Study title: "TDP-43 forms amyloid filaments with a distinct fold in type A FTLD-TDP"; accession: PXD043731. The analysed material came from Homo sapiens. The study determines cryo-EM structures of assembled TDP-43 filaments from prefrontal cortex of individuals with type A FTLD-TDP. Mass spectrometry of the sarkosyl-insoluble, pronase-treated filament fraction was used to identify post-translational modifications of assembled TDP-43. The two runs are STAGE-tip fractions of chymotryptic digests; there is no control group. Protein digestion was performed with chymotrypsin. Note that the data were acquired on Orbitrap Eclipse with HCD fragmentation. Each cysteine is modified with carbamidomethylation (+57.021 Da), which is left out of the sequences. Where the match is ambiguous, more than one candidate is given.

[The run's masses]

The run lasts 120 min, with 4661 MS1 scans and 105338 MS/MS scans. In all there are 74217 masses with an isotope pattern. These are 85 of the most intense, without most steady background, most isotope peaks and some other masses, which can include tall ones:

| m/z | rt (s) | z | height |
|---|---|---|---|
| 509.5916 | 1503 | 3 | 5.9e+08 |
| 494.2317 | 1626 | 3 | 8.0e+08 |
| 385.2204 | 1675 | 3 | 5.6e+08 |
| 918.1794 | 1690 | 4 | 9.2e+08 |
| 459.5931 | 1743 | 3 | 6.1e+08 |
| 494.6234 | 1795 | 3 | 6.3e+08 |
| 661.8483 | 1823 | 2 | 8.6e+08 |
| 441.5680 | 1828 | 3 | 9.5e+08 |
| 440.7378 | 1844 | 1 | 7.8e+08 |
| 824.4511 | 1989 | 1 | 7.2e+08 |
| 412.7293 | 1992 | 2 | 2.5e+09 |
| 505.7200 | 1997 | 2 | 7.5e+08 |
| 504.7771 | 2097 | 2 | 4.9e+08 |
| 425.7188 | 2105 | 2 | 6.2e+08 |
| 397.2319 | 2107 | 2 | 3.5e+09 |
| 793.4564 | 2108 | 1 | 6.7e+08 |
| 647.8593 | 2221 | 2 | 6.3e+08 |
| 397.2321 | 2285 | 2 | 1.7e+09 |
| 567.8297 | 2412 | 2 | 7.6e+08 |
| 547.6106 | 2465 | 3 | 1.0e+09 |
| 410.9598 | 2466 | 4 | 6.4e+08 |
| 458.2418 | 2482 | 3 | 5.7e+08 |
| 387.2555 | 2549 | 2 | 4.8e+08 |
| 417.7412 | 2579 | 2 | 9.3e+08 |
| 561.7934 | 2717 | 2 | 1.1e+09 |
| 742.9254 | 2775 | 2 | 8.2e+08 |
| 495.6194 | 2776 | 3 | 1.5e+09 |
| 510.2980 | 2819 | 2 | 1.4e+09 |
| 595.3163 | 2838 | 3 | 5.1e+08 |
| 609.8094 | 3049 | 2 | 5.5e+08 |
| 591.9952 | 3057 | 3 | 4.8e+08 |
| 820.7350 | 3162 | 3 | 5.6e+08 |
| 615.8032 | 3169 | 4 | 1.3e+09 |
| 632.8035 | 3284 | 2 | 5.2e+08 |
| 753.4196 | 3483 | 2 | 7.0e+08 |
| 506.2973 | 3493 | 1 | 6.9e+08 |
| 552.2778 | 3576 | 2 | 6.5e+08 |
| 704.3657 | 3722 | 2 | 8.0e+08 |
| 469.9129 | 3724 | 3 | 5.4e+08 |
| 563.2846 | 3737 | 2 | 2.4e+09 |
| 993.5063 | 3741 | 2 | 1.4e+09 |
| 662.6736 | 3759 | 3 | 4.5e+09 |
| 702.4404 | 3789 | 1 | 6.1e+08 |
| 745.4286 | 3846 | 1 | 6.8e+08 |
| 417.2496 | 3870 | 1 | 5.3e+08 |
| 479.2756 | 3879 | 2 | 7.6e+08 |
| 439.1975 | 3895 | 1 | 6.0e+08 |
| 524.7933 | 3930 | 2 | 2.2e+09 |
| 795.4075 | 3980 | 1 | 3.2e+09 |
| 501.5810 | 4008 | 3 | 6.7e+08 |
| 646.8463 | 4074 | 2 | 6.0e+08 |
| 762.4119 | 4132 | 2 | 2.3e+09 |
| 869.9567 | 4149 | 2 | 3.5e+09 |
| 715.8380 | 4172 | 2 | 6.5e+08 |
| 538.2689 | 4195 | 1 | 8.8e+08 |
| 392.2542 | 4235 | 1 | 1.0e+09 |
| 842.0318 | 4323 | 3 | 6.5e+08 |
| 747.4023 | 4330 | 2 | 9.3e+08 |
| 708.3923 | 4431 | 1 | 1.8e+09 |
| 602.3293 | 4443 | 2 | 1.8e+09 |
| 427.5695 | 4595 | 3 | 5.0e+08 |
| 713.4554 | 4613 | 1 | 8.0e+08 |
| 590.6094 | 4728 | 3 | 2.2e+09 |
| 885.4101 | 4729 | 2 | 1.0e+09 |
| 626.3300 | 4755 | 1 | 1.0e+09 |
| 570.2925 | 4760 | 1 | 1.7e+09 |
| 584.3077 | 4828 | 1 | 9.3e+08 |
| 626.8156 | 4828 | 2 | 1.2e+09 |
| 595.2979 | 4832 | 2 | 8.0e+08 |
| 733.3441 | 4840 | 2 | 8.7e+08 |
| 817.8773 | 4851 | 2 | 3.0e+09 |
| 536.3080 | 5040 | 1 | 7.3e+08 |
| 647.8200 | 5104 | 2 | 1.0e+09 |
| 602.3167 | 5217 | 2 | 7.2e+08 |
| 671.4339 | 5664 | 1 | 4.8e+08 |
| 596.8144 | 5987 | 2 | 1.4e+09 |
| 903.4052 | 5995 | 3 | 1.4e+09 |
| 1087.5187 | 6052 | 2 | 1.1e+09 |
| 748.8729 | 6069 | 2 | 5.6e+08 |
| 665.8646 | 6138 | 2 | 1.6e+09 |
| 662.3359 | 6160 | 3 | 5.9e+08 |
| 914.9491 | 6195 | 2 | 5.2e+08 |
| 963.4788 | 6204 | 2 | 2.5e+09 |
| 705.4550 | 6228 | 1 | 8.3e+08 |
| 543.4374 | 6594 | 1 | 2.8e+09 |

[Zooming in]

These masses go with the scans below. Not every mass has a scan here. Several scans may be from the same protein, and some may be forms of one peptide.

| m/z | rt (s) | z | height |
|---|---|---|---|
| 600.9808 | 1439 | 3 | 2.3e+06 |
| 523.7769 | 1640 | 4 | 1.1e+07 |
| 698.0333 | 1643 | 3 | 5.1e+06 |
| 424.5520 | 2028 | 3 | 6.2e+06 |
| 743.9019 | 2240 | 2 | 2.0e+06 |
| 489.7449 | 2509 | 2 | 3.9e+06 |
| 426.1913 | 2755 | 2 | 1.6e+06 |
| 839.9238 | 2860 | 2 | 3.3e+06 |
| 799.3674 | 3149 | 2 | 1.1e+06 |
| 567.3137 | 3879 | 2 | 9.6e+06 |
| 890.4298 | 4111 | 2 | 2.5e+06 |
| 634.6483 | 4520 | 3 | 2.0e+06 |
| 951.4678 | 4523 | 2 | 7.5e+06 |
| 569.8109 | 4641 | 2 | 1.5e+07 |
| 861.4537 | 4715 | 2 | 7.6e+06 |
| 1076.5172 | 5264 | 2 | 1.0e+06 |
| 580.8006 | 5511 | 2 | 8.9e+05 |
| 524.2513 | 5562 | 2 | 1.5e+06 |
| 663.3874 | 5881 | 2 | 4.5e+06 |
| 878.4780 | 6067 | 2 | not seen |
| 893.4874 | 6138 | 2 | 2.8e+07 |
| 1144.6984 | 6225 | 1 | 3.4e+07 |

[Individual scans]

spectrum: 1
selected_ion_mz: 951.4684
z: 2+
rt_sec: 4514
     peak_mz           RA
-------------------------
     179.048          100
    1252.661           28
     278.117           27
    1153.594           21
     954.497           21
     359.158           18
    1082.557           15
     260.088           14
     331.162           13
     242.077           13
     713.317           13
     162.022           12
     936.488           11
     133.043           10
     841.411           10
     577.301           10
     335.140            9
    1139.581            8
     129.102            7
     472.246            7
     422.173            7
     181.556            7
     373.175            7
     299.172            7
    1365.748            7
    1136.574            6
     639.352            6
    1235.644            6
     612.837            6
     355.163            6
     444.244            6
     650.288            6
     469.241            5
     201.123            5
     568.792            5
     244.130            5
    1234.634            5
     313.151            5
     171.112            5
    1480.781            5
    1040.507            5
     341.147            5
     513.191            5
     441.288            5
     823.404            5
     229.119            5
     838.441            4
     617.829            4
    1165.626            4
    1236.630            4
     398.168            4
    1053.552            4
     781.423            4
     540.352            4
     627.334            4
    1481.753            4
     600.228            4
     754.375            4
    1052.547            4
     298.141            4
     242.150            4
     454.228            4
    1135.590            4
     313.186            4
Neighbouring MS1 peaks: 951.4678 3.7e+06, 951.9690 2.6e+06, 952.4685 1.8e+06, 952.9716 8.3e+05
Fragment matches:
179.048: y1 +C
278.117: y2 +V
335.140: y3 +G
422.173: y4 +S
650.288: y6 +ID
201.123: b2 +LS
373.175: b4 +DG
713.317: b7 +PNE
841.411: b8 +K
954.497: b9 +I
1082.557: b10 +Q
1153.594: b11 +A
577.301: b11^2
1252.661: b12 +V
1365.748: b13 +I
1480.781: b14 +D
298.141: b3-H2O
355.163: b4-H2O
823.404: b8-H2O
936.488: b9-H2O
469.241: b9-NH3^2
1135.590: b11-H2O
1136.574: b11-NH3
568.792: b11-NH3^2
1235.644: b12-NH3
617.829: b12-H2O^2
171.112: internal-AV
229.119: internal-ID
242.077: internal-SDG-H2O
242.150: internal-IQ
244.130: internal-SGV
260.088: internal-SDG
299.172: internal-QAV
341.147: internal-PNE
359.158: internal-DSGV
398.168: internal-GPNE
441.288: internal-KIQA
133.043: Imm-C(cam)
Peptide call: LSDGPNEKIQAVIDSGVC [confident]
From: Importin subunit alpha-7 (KPNA6, O60684)

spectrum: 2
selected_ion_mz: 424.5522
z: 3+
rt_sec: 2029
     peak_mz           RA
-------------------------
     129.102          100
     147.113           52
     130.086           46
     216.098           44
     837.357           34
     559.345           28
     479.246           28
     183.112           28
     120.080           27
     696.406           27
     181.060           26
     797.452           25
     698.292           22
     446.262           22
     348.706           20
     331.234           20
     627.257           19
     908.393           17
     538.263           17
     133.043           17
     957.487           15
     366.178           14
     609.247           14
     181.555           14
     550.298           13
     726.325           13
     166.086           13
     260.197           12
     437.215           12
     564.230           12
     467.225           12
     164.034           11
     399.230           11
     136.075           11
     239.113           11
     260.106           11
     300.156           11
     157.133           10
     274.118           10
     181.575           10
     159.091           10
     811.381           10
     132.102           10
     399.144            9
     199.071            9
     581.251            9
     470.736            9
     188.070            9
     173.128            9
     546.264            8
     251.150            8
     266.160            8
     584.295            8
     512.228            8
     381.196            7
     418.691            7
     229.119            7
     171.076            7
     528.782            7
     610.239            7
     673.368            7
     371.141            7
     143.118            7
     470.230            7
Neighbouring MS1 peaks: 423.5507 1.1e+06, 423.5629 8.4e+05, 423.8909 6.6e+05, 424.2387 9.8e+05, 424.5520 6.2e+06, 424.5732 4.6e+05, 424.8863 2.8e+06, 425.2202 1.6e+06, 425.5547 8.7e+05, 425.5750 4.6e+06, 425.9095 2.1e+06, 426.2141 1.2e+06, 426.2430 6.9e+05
Fragment matches:
147.113: y1 +K
260.197: y2 +L
331.234: y3 +A
446.262: y4 +D
559.345: y5 +L
696.406: y6 +H
348.706: y6^2
797.452: y7 +T
399.230: y7^2
957.487: y8 +C
479.246: y8^2
528.782: y9^2 +V
216.098: b2 +SQ
129.102: y1-H2O
130.086: y1-NH3
470.736: y8-NH3^2
584.295: y10-NH3^2
199.071: b2-NH3
300.156: internal-LDA
366.178: internal-HLD
399.144: internal-CTH
437.215: internal-HLDA
467.225: internal-THLD
512.228: internal-CTHL
133.043: Imm-C(cam)
Peptide call: SQVCTHLDALK [confident]
From: Adenylate kinase isoenzyme 1 (AK1, P00568)

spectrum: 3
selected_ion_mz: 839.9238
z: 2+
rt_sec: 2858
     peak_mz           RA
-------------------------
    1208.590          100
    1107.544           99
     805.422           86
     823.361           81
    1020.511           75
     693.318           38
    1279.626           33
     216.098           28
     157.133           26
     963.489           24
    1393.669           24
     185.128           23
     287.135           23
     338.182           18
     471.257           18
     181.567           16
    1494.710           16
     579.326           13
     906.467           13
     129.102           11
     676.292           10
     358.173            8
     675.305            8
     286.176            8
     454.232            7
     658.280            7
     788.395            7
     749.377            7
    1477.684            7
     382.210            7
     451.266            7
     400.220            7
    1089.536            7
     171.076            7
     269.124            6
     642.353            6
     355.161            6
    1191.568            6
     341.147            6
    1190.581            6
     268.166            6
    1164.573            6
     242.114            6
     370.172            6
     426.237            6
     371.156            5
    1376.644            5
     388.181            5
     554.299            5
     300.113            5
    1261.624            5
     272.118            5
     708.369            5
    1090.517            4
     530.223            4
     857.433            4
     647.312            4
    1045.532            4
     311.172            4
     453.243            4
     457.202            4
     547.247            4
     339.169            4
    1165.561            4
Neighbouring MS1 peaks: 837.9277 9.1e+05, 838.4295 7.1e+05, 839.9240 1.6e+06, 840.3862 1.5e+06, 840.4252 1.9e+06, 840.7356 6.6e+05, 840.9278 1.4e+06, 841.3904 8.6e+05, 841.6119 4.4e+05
Fragment matches:
338.182: y2 +RY
451.266: y3 +I
579.326: y4 +Q
708.369: y5 +E
805.422: y6 +P
906.467: y7 +T
963.489: y8 +G
1020.511: y9 +G
1107.544: y10 +S
1208.590: y11 +T
1279.626: y12 +A
1393.669: y13 +N
1494.710: y14 +T
185.128: b2 +AI
286.176: b3 +T
400.220: b4 +N
471.257: b5 +A
788.395: y6-NH3
1089.536: y10-H2O
1090.517: y10-NH3
1190.581: y11-H2O
1191.568: y11-NH3
1261.624: y12-H2O
1376.644: y13-NH3
1477.684: y14-NH3
268.166: b3-H2O
382.210: b4-H2O
453.243: b5-H2O
454.232: b5-NH3
554.299: b6-H2O
157.133: a2
216.098: internal-TN
269.124: internal-TNA-H2O
287.135: internal-TNA
355.161: internal-PEQ
388.181: internal-TNAT
Peptide call: AITNATSGGTPEQIRY [confident]
From: Importin subunit alpha-7 (KPNA6, O60684) (or a close relative)

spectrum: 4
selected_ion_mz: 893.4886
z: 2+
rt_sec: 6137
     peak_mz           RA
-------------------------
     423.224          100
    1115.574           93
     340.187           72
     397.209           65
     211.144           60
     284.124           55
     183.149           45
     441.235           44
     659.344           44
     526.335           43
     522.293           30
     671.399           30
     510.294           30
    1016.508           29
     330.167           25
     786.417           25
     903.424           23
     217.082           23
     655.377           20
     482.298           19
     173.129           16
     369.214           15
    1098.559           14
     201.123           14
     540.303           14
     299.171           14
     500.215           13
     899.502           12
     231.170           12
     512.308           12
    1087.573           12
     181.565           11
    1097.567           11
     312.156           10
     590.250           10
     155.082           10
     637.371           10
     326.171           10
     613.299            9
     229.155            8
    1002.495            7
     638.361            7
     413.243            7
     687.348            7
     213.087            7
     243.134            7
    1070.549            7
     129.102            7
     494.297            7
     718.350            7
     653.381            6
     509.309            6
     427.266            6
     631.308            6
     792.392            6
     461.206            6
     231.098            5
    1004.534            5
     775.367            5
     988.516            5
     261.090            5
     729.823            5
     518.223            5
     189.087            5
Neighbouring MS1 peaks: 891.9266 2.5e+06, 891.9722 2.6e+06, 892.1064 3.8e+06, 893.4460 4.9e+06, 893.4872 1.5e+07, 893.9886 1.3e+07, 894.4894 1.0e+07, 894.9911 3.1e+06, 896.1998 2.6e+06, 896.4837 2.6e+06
Fragment matches:
231.170: y2 +VL
671.399: y6
217.082: b2 +SE
330.167: b3 +I
461.206: b4 +M
590.250: b5 +E
718.350: b6 +K
775.367: b7 +G
903.424: b8 +Q
1016.508: b9 +L
1115.574: b10 +V
653.381: y6-H2O
312.156: b3-H2O
1097.567: b10-H2O
1098.559: b10-NH3
189.087: a2
988.516: a9
299.171: internal-GQL
340.187: internal-PLE
427.266: internal-KGQL
441.235: internal-PLET
540.303: internal-PLETV
Peptide call: SEIMEKGQLVPLETVL [confident]
From: Adenylate kinase isoenzyme 1 (AK1, P00568)

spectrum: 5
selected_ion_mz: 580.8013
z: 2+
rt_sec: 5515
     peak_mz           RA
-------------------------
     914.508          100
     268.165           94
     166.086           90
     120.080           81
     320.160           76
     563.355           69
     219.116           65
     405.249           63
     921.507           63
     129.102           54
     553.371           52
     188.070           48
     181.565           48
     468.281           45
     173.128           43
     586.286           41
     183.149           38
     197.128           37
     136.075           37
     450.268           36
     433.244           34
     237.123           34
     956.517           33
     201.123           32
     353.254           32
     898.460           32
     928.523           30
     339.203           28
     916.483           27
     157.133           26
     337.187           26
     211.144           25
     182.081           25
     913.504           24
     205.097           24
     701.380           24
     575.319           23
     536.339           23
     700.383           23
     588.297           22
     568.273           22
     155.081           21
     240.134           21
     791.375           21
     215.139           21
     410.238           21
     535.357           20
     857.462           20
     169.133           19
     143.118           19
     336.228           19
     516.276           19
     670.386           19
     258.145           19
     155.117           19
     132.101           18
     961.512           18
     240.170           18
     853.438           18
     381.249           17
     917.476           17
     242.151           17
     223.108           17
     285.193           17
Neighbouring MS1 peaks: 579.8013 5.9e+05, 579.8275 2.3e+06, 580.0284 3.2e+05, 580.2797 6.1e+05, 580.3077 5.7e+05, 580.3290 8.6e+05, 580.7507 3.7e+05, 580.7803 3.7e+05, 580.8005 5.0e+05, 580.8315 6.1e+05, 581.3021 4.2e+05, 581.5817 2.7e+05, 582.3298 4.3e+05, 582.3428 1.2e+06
Fragment matches:
166.086: y1 +F
237.123: y2 +A
575.319: y6
586.286: b6
853.438: b9 +PVA
568.273: b6-H2O
120.080: Imm-F
Peptide call: GAQDTLPVAAAF [leaning]
From: SH3-containing GRB2-like protein 3-interacting protein 1 (SGIP1, Q9BQI5), if the peptide is right

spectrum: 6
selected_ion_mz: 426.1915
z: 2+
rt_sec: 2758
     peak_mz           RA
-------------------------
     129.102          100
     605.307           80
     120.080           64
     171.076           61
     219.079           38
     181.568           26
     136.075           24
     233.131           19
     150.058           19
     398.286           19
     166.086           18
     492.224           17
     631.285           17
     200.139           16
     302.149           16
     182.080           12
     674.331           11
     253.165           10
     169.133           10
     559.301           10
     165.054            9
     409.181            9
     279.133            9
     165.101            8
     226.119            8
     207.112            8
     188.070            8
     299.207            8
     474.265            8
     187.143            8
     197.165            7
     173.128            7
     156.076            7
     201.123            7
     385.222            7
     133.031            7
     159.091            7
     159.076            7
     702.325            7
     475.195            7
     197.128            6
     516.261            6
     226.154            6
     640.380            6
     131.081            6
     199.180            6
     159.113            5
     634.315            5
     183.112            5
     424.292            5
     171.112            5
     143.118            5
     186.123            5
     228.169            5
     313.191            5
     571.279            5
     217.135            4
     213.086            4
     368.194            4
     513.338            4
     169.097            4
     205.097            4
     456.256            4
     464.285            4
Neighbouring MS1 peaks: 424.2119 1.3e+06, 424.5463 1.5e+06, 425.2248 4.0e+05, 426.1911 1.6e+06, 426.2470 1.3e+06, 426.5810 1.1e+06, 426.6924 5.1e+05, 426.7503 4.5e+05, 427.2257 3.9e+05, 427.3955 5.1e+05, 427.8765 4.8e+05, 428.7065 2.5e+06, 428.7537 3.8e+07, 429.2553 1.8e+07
Fragment matches:
150.058: y1 +M
492.224: y4 +RDA
605.307: y5 +L
516.261: b4
631.285: b5 +D
702.325: b6 +A
475.195: y4-NH3
219.079: a2
674.331: a6
385.222: internal-LRD
456.256: internal-LRDA
Peptide call: DMLRDAM [confident]
From: Adenylate kinase isoenzyme 1 (AK1, P00568)

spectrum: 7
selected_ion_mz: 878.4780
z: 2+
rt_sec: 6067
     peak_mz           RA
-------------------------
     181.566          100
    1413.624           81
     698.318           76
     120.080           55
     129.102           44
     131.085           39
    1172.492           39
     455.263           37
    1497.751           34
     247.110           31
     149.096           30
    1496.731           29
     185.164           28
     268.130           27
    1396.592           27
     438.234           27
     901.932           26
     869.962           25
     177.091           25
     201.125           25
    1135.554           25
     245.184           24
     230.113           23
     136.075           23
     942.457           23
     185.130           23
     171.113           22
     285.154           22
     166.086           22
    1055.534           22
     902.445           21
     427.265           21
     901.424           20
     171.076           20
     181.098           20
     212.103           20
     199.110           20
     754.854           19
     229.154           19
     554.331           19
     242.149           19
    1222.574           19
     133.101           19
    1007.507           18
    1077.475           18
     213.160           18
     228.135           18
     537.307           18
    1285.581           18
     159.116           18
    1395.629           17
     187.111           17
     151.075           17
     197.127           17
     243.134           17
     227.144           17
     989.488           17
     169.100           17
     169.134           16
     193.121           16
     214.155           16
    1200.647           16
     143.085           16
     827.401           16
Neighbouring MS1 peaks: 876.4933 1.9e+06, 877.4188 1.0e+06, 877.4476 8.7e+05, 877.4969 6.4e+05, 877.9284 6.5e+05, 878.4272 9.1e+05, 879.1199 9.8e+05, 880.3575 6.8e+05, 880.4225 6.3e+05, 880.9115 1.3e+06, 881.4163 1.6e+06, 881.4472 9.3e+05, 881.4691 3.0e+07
Fragment matches:
245.184: y2 +IL
171.113: b2 +AV
228.135: b3 +G
455.263: b5 +NI
554.331: b6 +V
942.457: b10
1055.534: b11 +I
438.234: b5-NH3
537.307: b6-NH3
427.265: a5
869.962: p-NH3^2
Peptide call: AVGNIVTGDDIQTQVIL [fairly confident]
From: Importin subunit alpha-7 (KPNA6, O60684) (or a close relative)

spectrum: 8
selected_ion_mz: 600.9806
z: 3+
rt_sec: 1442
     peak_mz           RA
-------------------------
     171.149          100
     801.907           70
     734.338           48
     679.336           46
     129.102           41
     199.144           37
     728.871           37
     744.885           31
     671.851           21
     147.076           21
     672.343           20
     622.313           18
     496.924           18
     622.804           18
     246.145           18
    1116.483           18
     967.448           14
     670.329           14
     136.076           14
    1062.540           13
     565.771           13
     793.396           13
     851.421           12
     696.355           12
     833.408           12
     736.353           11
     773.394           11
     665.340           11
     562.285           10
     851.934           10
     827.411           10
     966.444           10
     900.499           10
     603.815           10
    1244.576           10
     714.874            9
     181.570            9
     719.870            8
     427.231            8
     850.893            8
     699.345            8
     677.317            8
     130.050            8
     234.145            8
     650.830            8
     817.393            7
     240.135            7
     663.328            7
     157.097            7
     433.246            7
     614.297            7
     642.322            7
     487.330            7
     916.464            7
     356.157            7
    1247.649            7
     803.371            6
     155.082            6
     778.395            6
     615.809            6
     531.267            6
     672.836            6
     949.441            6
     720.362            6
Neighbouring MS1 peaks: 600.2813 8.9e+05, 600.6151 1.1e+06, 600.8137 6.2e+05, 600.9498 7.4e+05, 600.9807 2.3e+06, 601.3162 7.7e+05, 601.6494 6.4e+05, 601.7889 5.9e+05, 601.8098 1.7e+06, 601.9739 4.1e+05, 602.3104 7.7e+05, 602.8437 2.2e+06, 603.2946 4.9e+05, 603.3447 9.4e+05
Fragment matches:
147.076: y1 +Q
246.145: y2 +V
487.330: y4 +KI
1062.540: y9
1247.649: y11 +GK
696.355: y13^2 +GS
744.885: y14^2 +P
773.394: y15^2 +G
801.907: y16^2 +G
851.421: y17^2 +V
199.144: b2 +VV
778.395: b16^2
130.050: y1-NH3
615.809: y11-NH3^2
736.353: y14-NH3^2
793.396: y16-NH3^2
171.149: a2
427.231: internal-PGSGK
531.267: internal-CEKI
Peptide call: VVGGPGSGKGTQCEKIVQ [confident]
From: Adenylate kinase isoenzyme 1 (AK1, P00568)

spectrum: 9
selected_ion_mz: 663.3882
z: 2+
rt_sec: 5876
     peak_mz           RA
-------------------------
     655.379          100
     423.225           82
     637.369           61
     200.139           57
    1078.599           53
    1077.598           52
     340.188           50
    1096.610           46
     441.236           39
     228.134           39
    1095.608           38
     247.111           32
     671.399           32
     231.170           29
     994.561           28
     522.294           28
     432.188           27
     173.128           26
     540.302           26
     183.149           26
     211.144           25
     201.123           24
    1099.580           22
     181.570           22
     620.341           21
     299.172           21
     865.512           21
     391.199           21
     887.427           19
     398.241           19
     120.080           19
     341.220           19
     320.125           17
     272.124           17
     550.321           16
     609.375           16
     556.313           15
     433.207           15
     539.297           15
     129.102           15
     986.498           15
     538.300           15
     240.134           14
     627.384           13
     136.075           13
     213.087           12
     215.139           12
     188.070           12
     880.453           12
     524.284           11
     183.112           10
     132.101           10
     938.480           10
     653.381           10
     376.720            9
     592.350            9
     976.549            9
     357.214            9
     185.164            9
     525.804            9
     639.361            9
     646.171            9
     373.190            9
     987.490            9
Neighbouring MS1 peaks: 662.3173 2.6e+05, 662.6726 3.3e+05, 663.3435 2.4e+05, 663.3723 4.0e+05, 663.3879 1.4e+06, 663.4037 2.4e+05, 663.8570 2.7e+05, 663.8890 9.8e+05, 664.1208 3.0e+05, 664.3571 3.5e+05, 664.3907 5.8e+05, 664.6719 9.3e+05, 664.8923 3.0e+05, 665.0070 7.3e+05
Compared with scan 4, this peptide measures about 460.20 Da lighter. The peaks in common include that scan's y2 and y6. Shifted by that mass: scan 4's b9 to 556.313 (b5 here), b10 to 655.379 (b6 here).
Fragment matches:
132.101: y1 +L
231.170: y2 +V
671.399: y6
556.313: b5
655.379: b6 +V
376.720: b7^2 +P
865.512: b8 +L
994.561: b9 +E
1095.608: b10 +T
653.381: y6-H2O
240.134: b2-H2O
538.300: b5-H2O
637.369: b6-H2O
976.549: b9-H2O
1077.598: b10-H2O
539.297: b10-H2O^2
627.384: a6
299.172: internal-GQL
340.188: internal-PLE
341.220: internal-QLV
398.241: internal-GQLV
441.236: internal-PLET
540.302: internal-PLETV
1078.599: b10-H2O isotope
1096.610: b10 isotope
Peptide call: EKGQLVPLETVL [confident]
From: Adenylate kinase isoenzyme 1 (AK1, P00568)

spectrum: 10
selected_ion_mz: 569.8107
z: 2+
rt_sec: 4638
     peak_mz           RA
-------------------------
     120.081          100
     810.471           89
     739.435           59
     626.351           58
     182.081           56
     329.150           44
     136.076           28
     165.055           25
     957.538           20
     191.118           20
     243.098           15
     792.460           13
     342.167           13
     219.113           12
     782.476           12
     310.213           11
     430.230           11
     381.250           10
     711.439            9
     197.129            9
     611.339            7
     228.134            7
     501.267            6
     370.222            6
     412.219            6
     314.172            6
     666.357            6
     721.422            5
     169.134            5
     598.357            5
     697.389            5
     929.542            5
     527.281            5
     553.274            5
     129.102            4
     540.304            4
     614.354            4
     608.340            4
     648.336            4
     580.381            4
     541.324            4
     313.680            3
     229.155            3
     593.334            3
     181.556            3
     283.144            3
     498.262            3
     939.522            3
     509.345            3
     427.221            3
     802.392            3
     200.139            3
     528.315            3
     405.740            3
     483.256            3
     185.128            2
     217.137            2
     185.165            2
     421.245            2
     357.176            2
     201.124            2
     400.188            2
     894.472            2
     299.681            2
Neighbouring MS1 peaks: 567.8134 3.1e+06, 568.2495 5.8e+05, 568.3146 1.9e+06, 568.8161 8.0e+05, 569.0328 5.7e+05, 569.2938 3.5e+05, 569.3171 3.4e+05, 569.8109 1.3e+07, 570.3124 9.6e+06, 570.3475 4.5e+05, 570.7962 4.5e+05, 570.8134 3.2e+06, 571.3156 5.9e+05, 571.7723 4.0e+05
Fragment matches:
182.081: y1 +Y
329.150: y2 +F
400.188: y3 +A
200.139: b2 +KA
430.230: b4 +TE
527.281: b5 +P
626.351: b6 +V
313.680: b6^2
739.435: b7 +I
370.222: b7^2
810.471: b8 +A
405.740: b8^2
957.538: b9 +F
412.219: b4-H2O
608.340: b6-H2O
721.422: b7-H2O
792.460: b8-H2O
939.522: b9-H2O
598.357: a6
711.439: a7
782.476: a8
929.542: a9
169.134: internal-PV-CO
185.128: internal-IA
191.118: internal-AF-CO
197.129: internal-PV
219.113: internal-AF
310.213: internal-PVI
381.250: internal-PVIA
427.221: internal-TEPV
528.315: internal-PVIAF
120.081: Imm-F
136.076: Imm-Y
Peptide call: KATEPVIAFY [confident]
From: Adenylate kinase isoenzyme 1 (AK1, P00568)

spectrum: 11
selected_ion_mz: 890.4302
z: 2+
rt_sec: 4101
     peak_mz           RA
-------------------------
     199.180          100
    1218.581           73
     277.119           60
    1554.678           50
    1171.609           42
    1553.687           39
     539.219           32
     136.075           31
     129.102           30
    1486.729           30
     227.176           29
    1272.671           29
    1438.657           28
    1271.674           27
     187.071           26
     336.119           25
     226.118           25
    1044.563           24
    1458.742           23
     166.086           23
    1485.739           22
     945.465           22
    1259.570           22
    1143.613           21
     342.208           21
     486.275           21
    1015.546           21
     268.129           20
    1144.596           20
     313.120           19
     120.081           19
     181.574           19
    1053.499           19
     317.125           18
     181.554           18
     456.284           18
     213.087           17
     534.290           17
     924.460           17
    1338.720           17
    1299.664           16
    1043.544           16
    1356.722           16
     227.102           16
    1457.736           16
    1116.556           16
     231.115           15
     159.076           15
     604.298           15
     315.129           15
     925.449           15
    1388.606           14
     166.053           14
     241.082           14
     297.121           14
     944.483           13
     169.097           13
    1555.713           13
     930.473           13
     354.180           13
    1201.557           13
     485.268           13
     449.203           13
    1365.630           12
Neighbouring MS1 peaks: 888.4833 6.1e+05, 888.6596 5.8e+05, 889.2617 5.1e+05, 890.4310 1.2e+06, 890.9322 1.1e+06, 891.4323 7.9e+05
Fragment matches:
166.086: y1 +F
1218.581: y10
1438.657: y12 +GY
1553.687: y13 +D
227.176: b2 +LI
342.208: b3 +D
944.483: b8
1043.544: b9 +V
1171.609: b10 +Q
1299.664: b11 +Q
1485.739: b13 +GE
277.119: y2-H2O
1201.557: y10-NH3
199.180: a2
1143.613: a10
1271.674: a11
1457.736: a13
297.121: internal-QGE-H2O
315.129: internal-QGE
336.119: internal-DGY
449.203: internal-IDGY
120.081: Imm-F
136.075: Imm-Y
1272.671: a11 isotope
1458.742: a13 isotope
1554.678: y13 isotope
Peptide call: LIDGYPREVQQGEEF [confident]
From: Adenylate kinase isoenzyme 1 (AK1, P00568)

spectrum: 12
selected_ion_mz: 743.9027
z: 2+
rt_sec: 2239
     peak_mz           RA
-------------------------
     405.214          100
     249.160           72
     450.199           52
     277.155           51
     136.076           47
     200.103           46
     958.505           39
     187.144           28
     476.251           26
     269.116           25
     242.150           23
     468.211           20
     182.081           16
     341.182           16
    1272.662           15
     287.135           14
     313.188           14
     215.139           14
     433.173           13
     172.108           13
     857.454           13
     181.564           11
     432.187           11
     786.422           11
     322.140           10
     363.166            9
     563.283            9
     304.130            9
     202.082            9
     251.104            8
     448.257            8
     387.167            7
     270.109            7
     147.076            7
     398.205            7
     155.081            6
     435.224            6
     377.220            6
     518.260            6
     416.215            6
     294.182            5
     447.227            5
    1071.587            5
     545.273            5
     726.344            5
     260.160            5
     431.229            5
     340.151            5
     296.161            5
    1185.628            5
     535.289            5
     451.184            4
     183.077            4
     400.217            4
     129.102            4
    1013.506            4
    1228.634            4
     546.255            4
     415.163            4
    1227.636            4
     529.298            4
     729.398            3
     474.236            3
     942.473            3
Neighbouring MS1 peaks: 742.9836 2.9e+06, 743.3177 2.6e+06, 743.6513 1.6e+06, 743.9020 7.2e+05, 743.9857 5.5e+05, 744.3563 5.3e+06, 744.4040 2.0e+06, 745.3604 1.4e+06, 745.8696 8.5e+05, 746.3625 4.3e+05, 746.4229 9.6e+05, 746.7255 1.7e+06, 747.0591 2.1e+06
Fragment matches:
147.076: y1 +Q
260.160: y2 +I
729.398: y6
786.422: y7 +G
857.454: y8 +A
958.505: y9 +T
1071.587: y10 +I
1185.628: y11 +N
1272.662: y12 +S
215.139: b2 +TI
416.215: b4 +SN
529.298: b5 +I
1227.636: b12
242.150: y2-H2O
398.205: b4-H2O
187.144: a2
1228.634: b12 isotope
Peptide call: TISNITAGNRAQIQ [confident]
From: Importin subunit alpha-7 (KPNA6, O60684) (or a close relative)

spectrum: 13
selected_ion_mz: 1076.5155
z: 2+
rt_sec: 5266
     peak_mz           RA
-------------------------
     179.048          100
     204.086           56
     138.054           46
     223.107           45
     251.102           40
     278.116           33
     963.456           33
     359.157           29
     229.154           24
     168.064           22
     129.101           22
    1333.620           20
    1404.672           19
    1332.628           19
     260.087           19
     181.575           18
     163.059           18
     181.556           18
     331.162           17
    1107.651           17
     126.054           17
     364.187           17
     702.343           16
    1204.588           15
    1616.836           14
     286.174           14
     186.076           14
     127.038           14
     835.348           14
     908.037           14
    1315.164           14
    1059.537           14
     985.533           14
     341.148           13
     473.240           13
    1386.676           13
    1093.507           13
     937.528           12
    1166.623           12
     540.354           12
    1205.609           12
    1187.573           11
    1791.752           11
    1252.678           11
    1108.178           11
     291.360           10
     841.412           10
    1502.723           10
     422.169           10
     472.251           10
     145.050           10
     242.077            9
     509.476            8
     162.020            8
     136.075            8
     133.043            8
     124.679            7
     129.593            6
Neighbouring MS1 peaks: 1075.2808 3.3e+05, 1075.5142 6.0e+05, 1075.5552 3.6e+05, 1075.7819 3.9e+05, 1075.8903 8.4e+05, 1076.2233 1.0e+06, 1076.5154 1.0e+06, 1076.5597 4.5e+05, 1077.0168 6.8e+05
Relative to scan 1, the neutral mass is about 250.09 Da heavier. The peaks in common include scan 1's y1, y2 and y4. Moved by the same mass, divided by the ion's charge: that scan's b9 to 1204.588 (b11 here), b10 to 1332.628 (b12 here), b11^2 to 702.343 (b13^2 here).
Fragment matches:
179.048: y1 +C
278.116: y2 +V
422.169: y4 +SG
251.102: b2 +SY
364.187: b3 +L
1204.588: b11
1332.628: b12 +Q
702.343: b13^2 +A
223.107: a2
242.077: internal-SDG-H2O
260.087: internal-SDG
341.148: internal-PNE
359.157: internal-DSGV
133.043: Imm-C(cam)
136.075: Imm-Y
1333.620: b12 isotope
Peptide call: SYLSDGPNEKIQAVIDSGVC [fairly confident]
From: Importin subunit alpha-7 (KPNA6, O60684)

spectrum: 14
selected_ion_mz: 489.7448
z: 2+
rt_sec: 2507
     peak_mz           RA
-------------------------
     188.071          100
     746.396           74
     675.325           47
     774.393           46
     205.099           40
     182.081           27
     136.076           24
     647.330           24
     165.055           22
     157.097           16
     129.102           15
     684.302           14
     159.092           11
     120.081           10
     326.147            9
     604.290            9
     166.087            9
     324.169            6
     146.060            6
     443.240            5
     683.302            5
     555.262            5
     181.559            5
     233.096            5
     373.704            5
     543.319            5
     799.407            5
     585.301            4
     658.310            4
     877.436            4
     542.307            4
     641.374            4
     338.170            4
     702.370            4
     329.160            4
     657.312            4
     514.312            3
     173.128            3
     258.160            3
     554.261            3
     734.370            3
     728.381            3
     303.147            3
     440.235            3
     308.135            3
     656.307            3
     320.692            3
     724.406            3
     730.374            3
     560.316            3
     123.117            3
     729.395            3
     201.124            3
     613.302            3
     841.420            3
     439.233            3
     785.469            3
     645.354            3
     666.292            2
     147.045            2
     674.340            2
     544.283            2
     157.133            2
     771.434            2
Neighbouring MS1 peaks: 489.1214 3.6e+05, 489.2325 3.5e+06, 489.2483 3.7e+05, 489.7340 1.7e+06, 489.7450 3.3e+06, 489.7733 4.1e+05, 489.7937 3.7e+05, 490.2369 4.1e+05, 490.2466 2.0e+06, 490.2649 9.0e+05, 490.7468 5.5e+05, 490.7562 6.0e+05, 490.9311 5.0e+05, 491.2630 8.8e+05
Fragment matches:
205.099: y1 +W
645.354: y5
746.396: y6 +T
373.704: y6^2
877.436: y7 +M
233.096: b2 +TM
604.290: b5 +TRN
675.325: b6 +A
338.170: b6^2
774.393: b7 +V
728.381: y6-H2O
657.312: b6-H2O
658.310: b6-NH3
329.160: b6-H2O^2
647.330: a6
443.240: internal-TRNA
159.092: Imm-W
Peptide call: TMTRNAVW [confident]
From: Importin subunit alpha-7 (KPNA6, O60684) (or a close relative)

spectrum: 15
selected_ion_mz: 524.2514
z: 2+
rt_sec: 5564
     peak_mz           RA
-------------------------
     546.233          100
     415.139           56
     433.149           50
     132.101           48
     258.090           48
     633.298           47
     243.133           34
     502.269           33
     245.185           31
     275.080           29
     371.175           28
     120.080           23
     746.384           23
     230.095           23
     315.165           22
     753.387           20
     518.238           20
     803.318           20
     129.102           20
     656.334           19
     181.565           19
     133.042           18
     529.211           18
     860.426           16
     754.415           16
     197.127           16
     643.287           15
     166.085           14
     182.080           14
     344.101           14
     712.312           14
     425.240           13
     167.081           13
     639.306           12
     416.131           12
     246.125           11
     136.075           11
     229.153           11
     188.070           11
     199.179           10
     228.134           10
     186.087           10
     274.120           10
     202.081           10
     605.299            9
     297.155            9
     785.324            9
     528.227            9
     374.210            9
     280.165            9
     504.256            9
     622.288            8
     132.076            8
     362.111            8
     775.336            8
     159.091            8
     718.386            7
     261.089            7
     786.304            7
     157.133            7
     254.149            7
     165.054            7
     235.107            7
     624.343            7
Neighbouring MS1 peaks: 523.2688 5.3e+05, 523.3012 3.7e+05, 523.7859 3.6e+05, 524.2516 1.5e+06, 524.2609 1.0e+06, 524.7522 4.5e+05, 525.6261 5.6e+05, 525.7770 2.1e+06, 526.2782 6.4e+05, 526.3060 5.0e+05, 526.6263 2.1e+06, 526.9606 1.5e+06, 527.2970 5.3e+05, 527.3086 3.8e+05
Fragment matches:
132.101: y1 +L
245.185: y2 +L
502.269: y4 +PC
275.080: b2 +NC
362.111: b3 +S
433.149: b4 +A
546.233: b5 +L
643.287: b6 +P
803.318: b7 +C
344.101: b3-H2O
415.139: b4-H2O
528.227: b5-H2O
529.211: b5-NH3
518.238: a5
371.175: internal-LPC
133.042: Imm-C(cam)
Peptide call: NCSALPCLL [confident]
From: Importin subunit alpha-7 (KPNA6, O60684) (or a close relative)

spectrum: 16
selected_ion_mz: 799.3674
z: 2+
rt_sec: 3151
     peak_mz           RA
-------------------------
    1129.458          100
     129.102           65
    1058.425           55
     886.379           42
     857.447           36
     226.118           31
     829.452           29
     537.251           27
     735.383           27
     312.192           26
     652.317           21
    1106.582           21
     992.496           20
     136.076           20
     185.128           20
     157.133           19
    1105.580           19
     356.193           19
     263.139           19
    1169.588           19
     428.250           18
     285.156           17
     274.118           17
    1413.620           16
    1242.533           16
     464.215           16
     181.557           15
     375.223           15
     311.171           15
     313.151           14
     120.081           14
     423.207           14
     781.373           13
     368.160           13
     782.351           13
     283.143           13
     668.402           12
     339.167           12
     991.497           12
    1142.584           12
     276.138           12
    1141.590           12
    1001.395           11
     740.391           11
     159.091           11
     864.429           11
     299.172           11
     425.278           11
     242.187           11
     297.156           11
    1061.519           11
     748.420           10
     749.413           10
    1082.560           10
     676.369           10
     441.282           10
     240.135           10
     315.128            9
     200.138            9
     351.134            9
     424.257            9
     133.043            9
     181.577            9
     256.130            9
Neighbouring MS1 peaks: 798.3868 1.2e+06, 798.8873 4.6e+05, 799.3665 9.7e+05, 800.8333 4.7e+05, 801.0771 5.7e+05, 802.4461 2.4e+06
Fragment matches:
886.379: y7
1001.395: y8 +D
1058.425: y9 +G
1129.458: y10 +A
1242.533: y11 +I
1413.620: y13 +GN
185.128: b2 +AL
356.193: b4 +GN
339.167: b4-NH3
781.373: b9-H2O
157.133: a2
285.156: internal-LGN
299.172: internal-NIA
133.043: Imm-C(cam)
136.076: Imm-Y
Peptide call: ALGNIAGDSSVCRDY [fairly confident]
From: Importin subunit alpha-7 (KPNA6, O60684)

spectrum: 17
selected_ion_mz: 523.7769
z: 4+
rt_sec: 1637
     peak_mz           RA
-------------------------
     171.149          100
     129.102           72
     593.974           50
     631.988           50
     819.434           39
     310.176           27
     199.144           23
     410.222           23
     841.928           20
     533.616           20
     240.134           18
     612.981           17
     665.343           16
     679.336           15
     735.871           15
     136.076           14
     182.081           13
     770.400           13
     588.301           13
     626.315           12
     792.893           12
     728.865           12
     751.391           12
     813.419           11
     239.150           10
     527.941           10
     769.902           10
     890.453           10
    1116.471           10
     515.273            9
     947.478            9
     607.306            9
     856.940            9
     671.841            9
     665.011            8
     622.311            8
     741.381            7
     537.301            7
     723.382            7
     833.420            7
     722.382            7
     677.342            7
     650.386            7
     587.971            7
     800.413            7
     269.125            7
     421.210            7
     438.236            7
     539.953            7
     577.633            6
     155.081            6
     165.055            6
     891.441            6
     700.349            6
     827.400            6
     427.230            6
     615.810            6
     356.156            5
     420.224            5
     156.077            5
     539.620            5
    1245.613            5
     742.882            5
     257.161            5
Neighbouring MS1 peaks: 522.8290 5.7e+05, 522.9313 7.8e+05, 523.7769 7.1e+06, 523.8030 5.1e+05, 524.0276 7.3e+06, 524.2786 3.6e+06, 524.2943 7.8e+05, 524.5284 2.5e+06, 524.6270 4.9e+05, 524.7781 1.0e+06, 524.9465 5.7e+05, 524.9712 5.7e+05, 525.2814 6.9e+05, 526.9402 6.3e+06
Relative to scan 8, this peptide measures about 291.16 Da heavier. Recurring here: that scan's b2. Moved by the same mass, divided by the ion's charge: that scan's y1 to 438.236 (y3 here), y2 to 537.301 (y4 here), y13^2 to 841.928 (y15^2 here), y14^2 to 890.453 (y16^2 here), y16^2 to 947.478 (y18^2 here).
Fragment matches:
182.081: y1 +Y
310.176: y2 +K
438.236: y3 +Q
537.301: y4 +V
650.386: y5 +I
677.342: y11^2
769.902: y13^2 +GK
813.419: y14^2 +S
841.928: y15^2 +G
890.453: y16^2 +P
593.974: y16^3
612.981: y17^3 +G
947.478: y18^2 +G
631.988: y18^3
665.011: y19^3 +V
199.144: b2 +VV
420.224: y3-H2O
421.210: y3-NH3
833.420: y15-NH3^2
722.382: b9-NH3
171.149: a2
155.081: internal-GP
257.161: internal-QK
269.125: internal-GGPG
427.230: internal-PGSGK
136.076: Imm-Y
665.343: y19^3 isotope
770.400: y13^2 isotope
Peptide call: VVGGPGSGKGTQCEKIVQKY [confident]
From: Adenylate kinase isoenzyme 1 (AK1, P00568)

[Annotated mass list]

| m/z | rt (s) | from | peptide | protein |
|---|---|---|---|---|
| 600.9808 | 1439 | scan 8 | VVGGPGSGKGTQCEKIVQ | AK1 |
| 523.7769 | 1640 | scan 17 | VVGGPGSGKGTQCEKIVQKY | AK1 |
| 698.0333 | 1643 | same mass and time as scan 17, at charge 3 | VVGGPGSGKGTQCEKIVQKY | AK1 |
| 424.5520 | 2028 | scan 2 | SQVCTHLDALK | AK1 |
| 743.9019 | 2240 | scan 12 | TISNITAGNRAQIQ | KPNA6 (or a close relative) |
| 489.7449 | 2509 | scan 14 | TMTRNAVW | KPNA6 (or a close relative) |
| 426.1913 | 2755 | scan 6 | DMLRDAM | AK1 |
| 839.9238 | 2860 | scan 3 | AITNATSGGTPEQIRY | KPNA6 (or a close relative) |
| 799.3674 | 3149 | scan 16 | ALGNIAGDSSVCRDY | KPNA6 |
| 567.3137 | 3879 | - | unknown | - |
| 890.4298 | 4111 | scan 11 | LIDGYPREVQQGEEF | AK1 |
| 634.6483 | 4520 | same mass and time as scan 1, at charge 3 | LSDGPNEKIQAVIDSGVC | KPNA6 |
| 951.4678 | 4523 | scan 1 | LSDGPNEKIQAVIDSGVC | KPNA6 |
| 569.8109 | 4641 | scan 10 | KATEPVIAFY | AK1 |
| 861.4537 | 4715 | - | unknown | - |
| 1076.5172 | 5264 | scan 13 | SYLSDGPNEKIQAVIDSGVC | KPNA6 |
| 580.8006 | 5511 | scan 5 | GAQDTLPVAAAF (uncertain) | SGIP1, if the peptide is right |
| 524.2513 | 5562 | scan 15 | NCSALPCLL | KPNA6 (or a close relative) |
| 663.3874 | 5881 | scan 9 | EKGQLVPLETVL | AK1 |
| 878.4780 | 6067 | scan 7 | AVGNIVTGDDIQTQVIL | KPNA6 (or a close relative) |
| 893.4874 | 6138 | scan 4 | SEIMEKGQLVPLETVL | AK1 |
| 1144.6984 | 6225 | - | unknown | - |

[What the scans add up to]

- Scans 1, 3, 7, 12, 13, 14, 15 and 16: 8 peptides of Importin subunit alpha-7 (KPNA6, O60684). These scans cover residues 190-204, 225-232, 277-296, 317-342, 359-372 and 401-416 of its 536 residues. 5 of the peptides could also come from a close relative.
- Scans 2, 4, 6, 8, 9, 10, 11 and 17: 8 peptides of Adenylate kinase isoenzyme 1 (AK1, P00568). These scans cover residues 13-32, 58-80, 91-105, 155-164 and 184-194 of its 194 residues.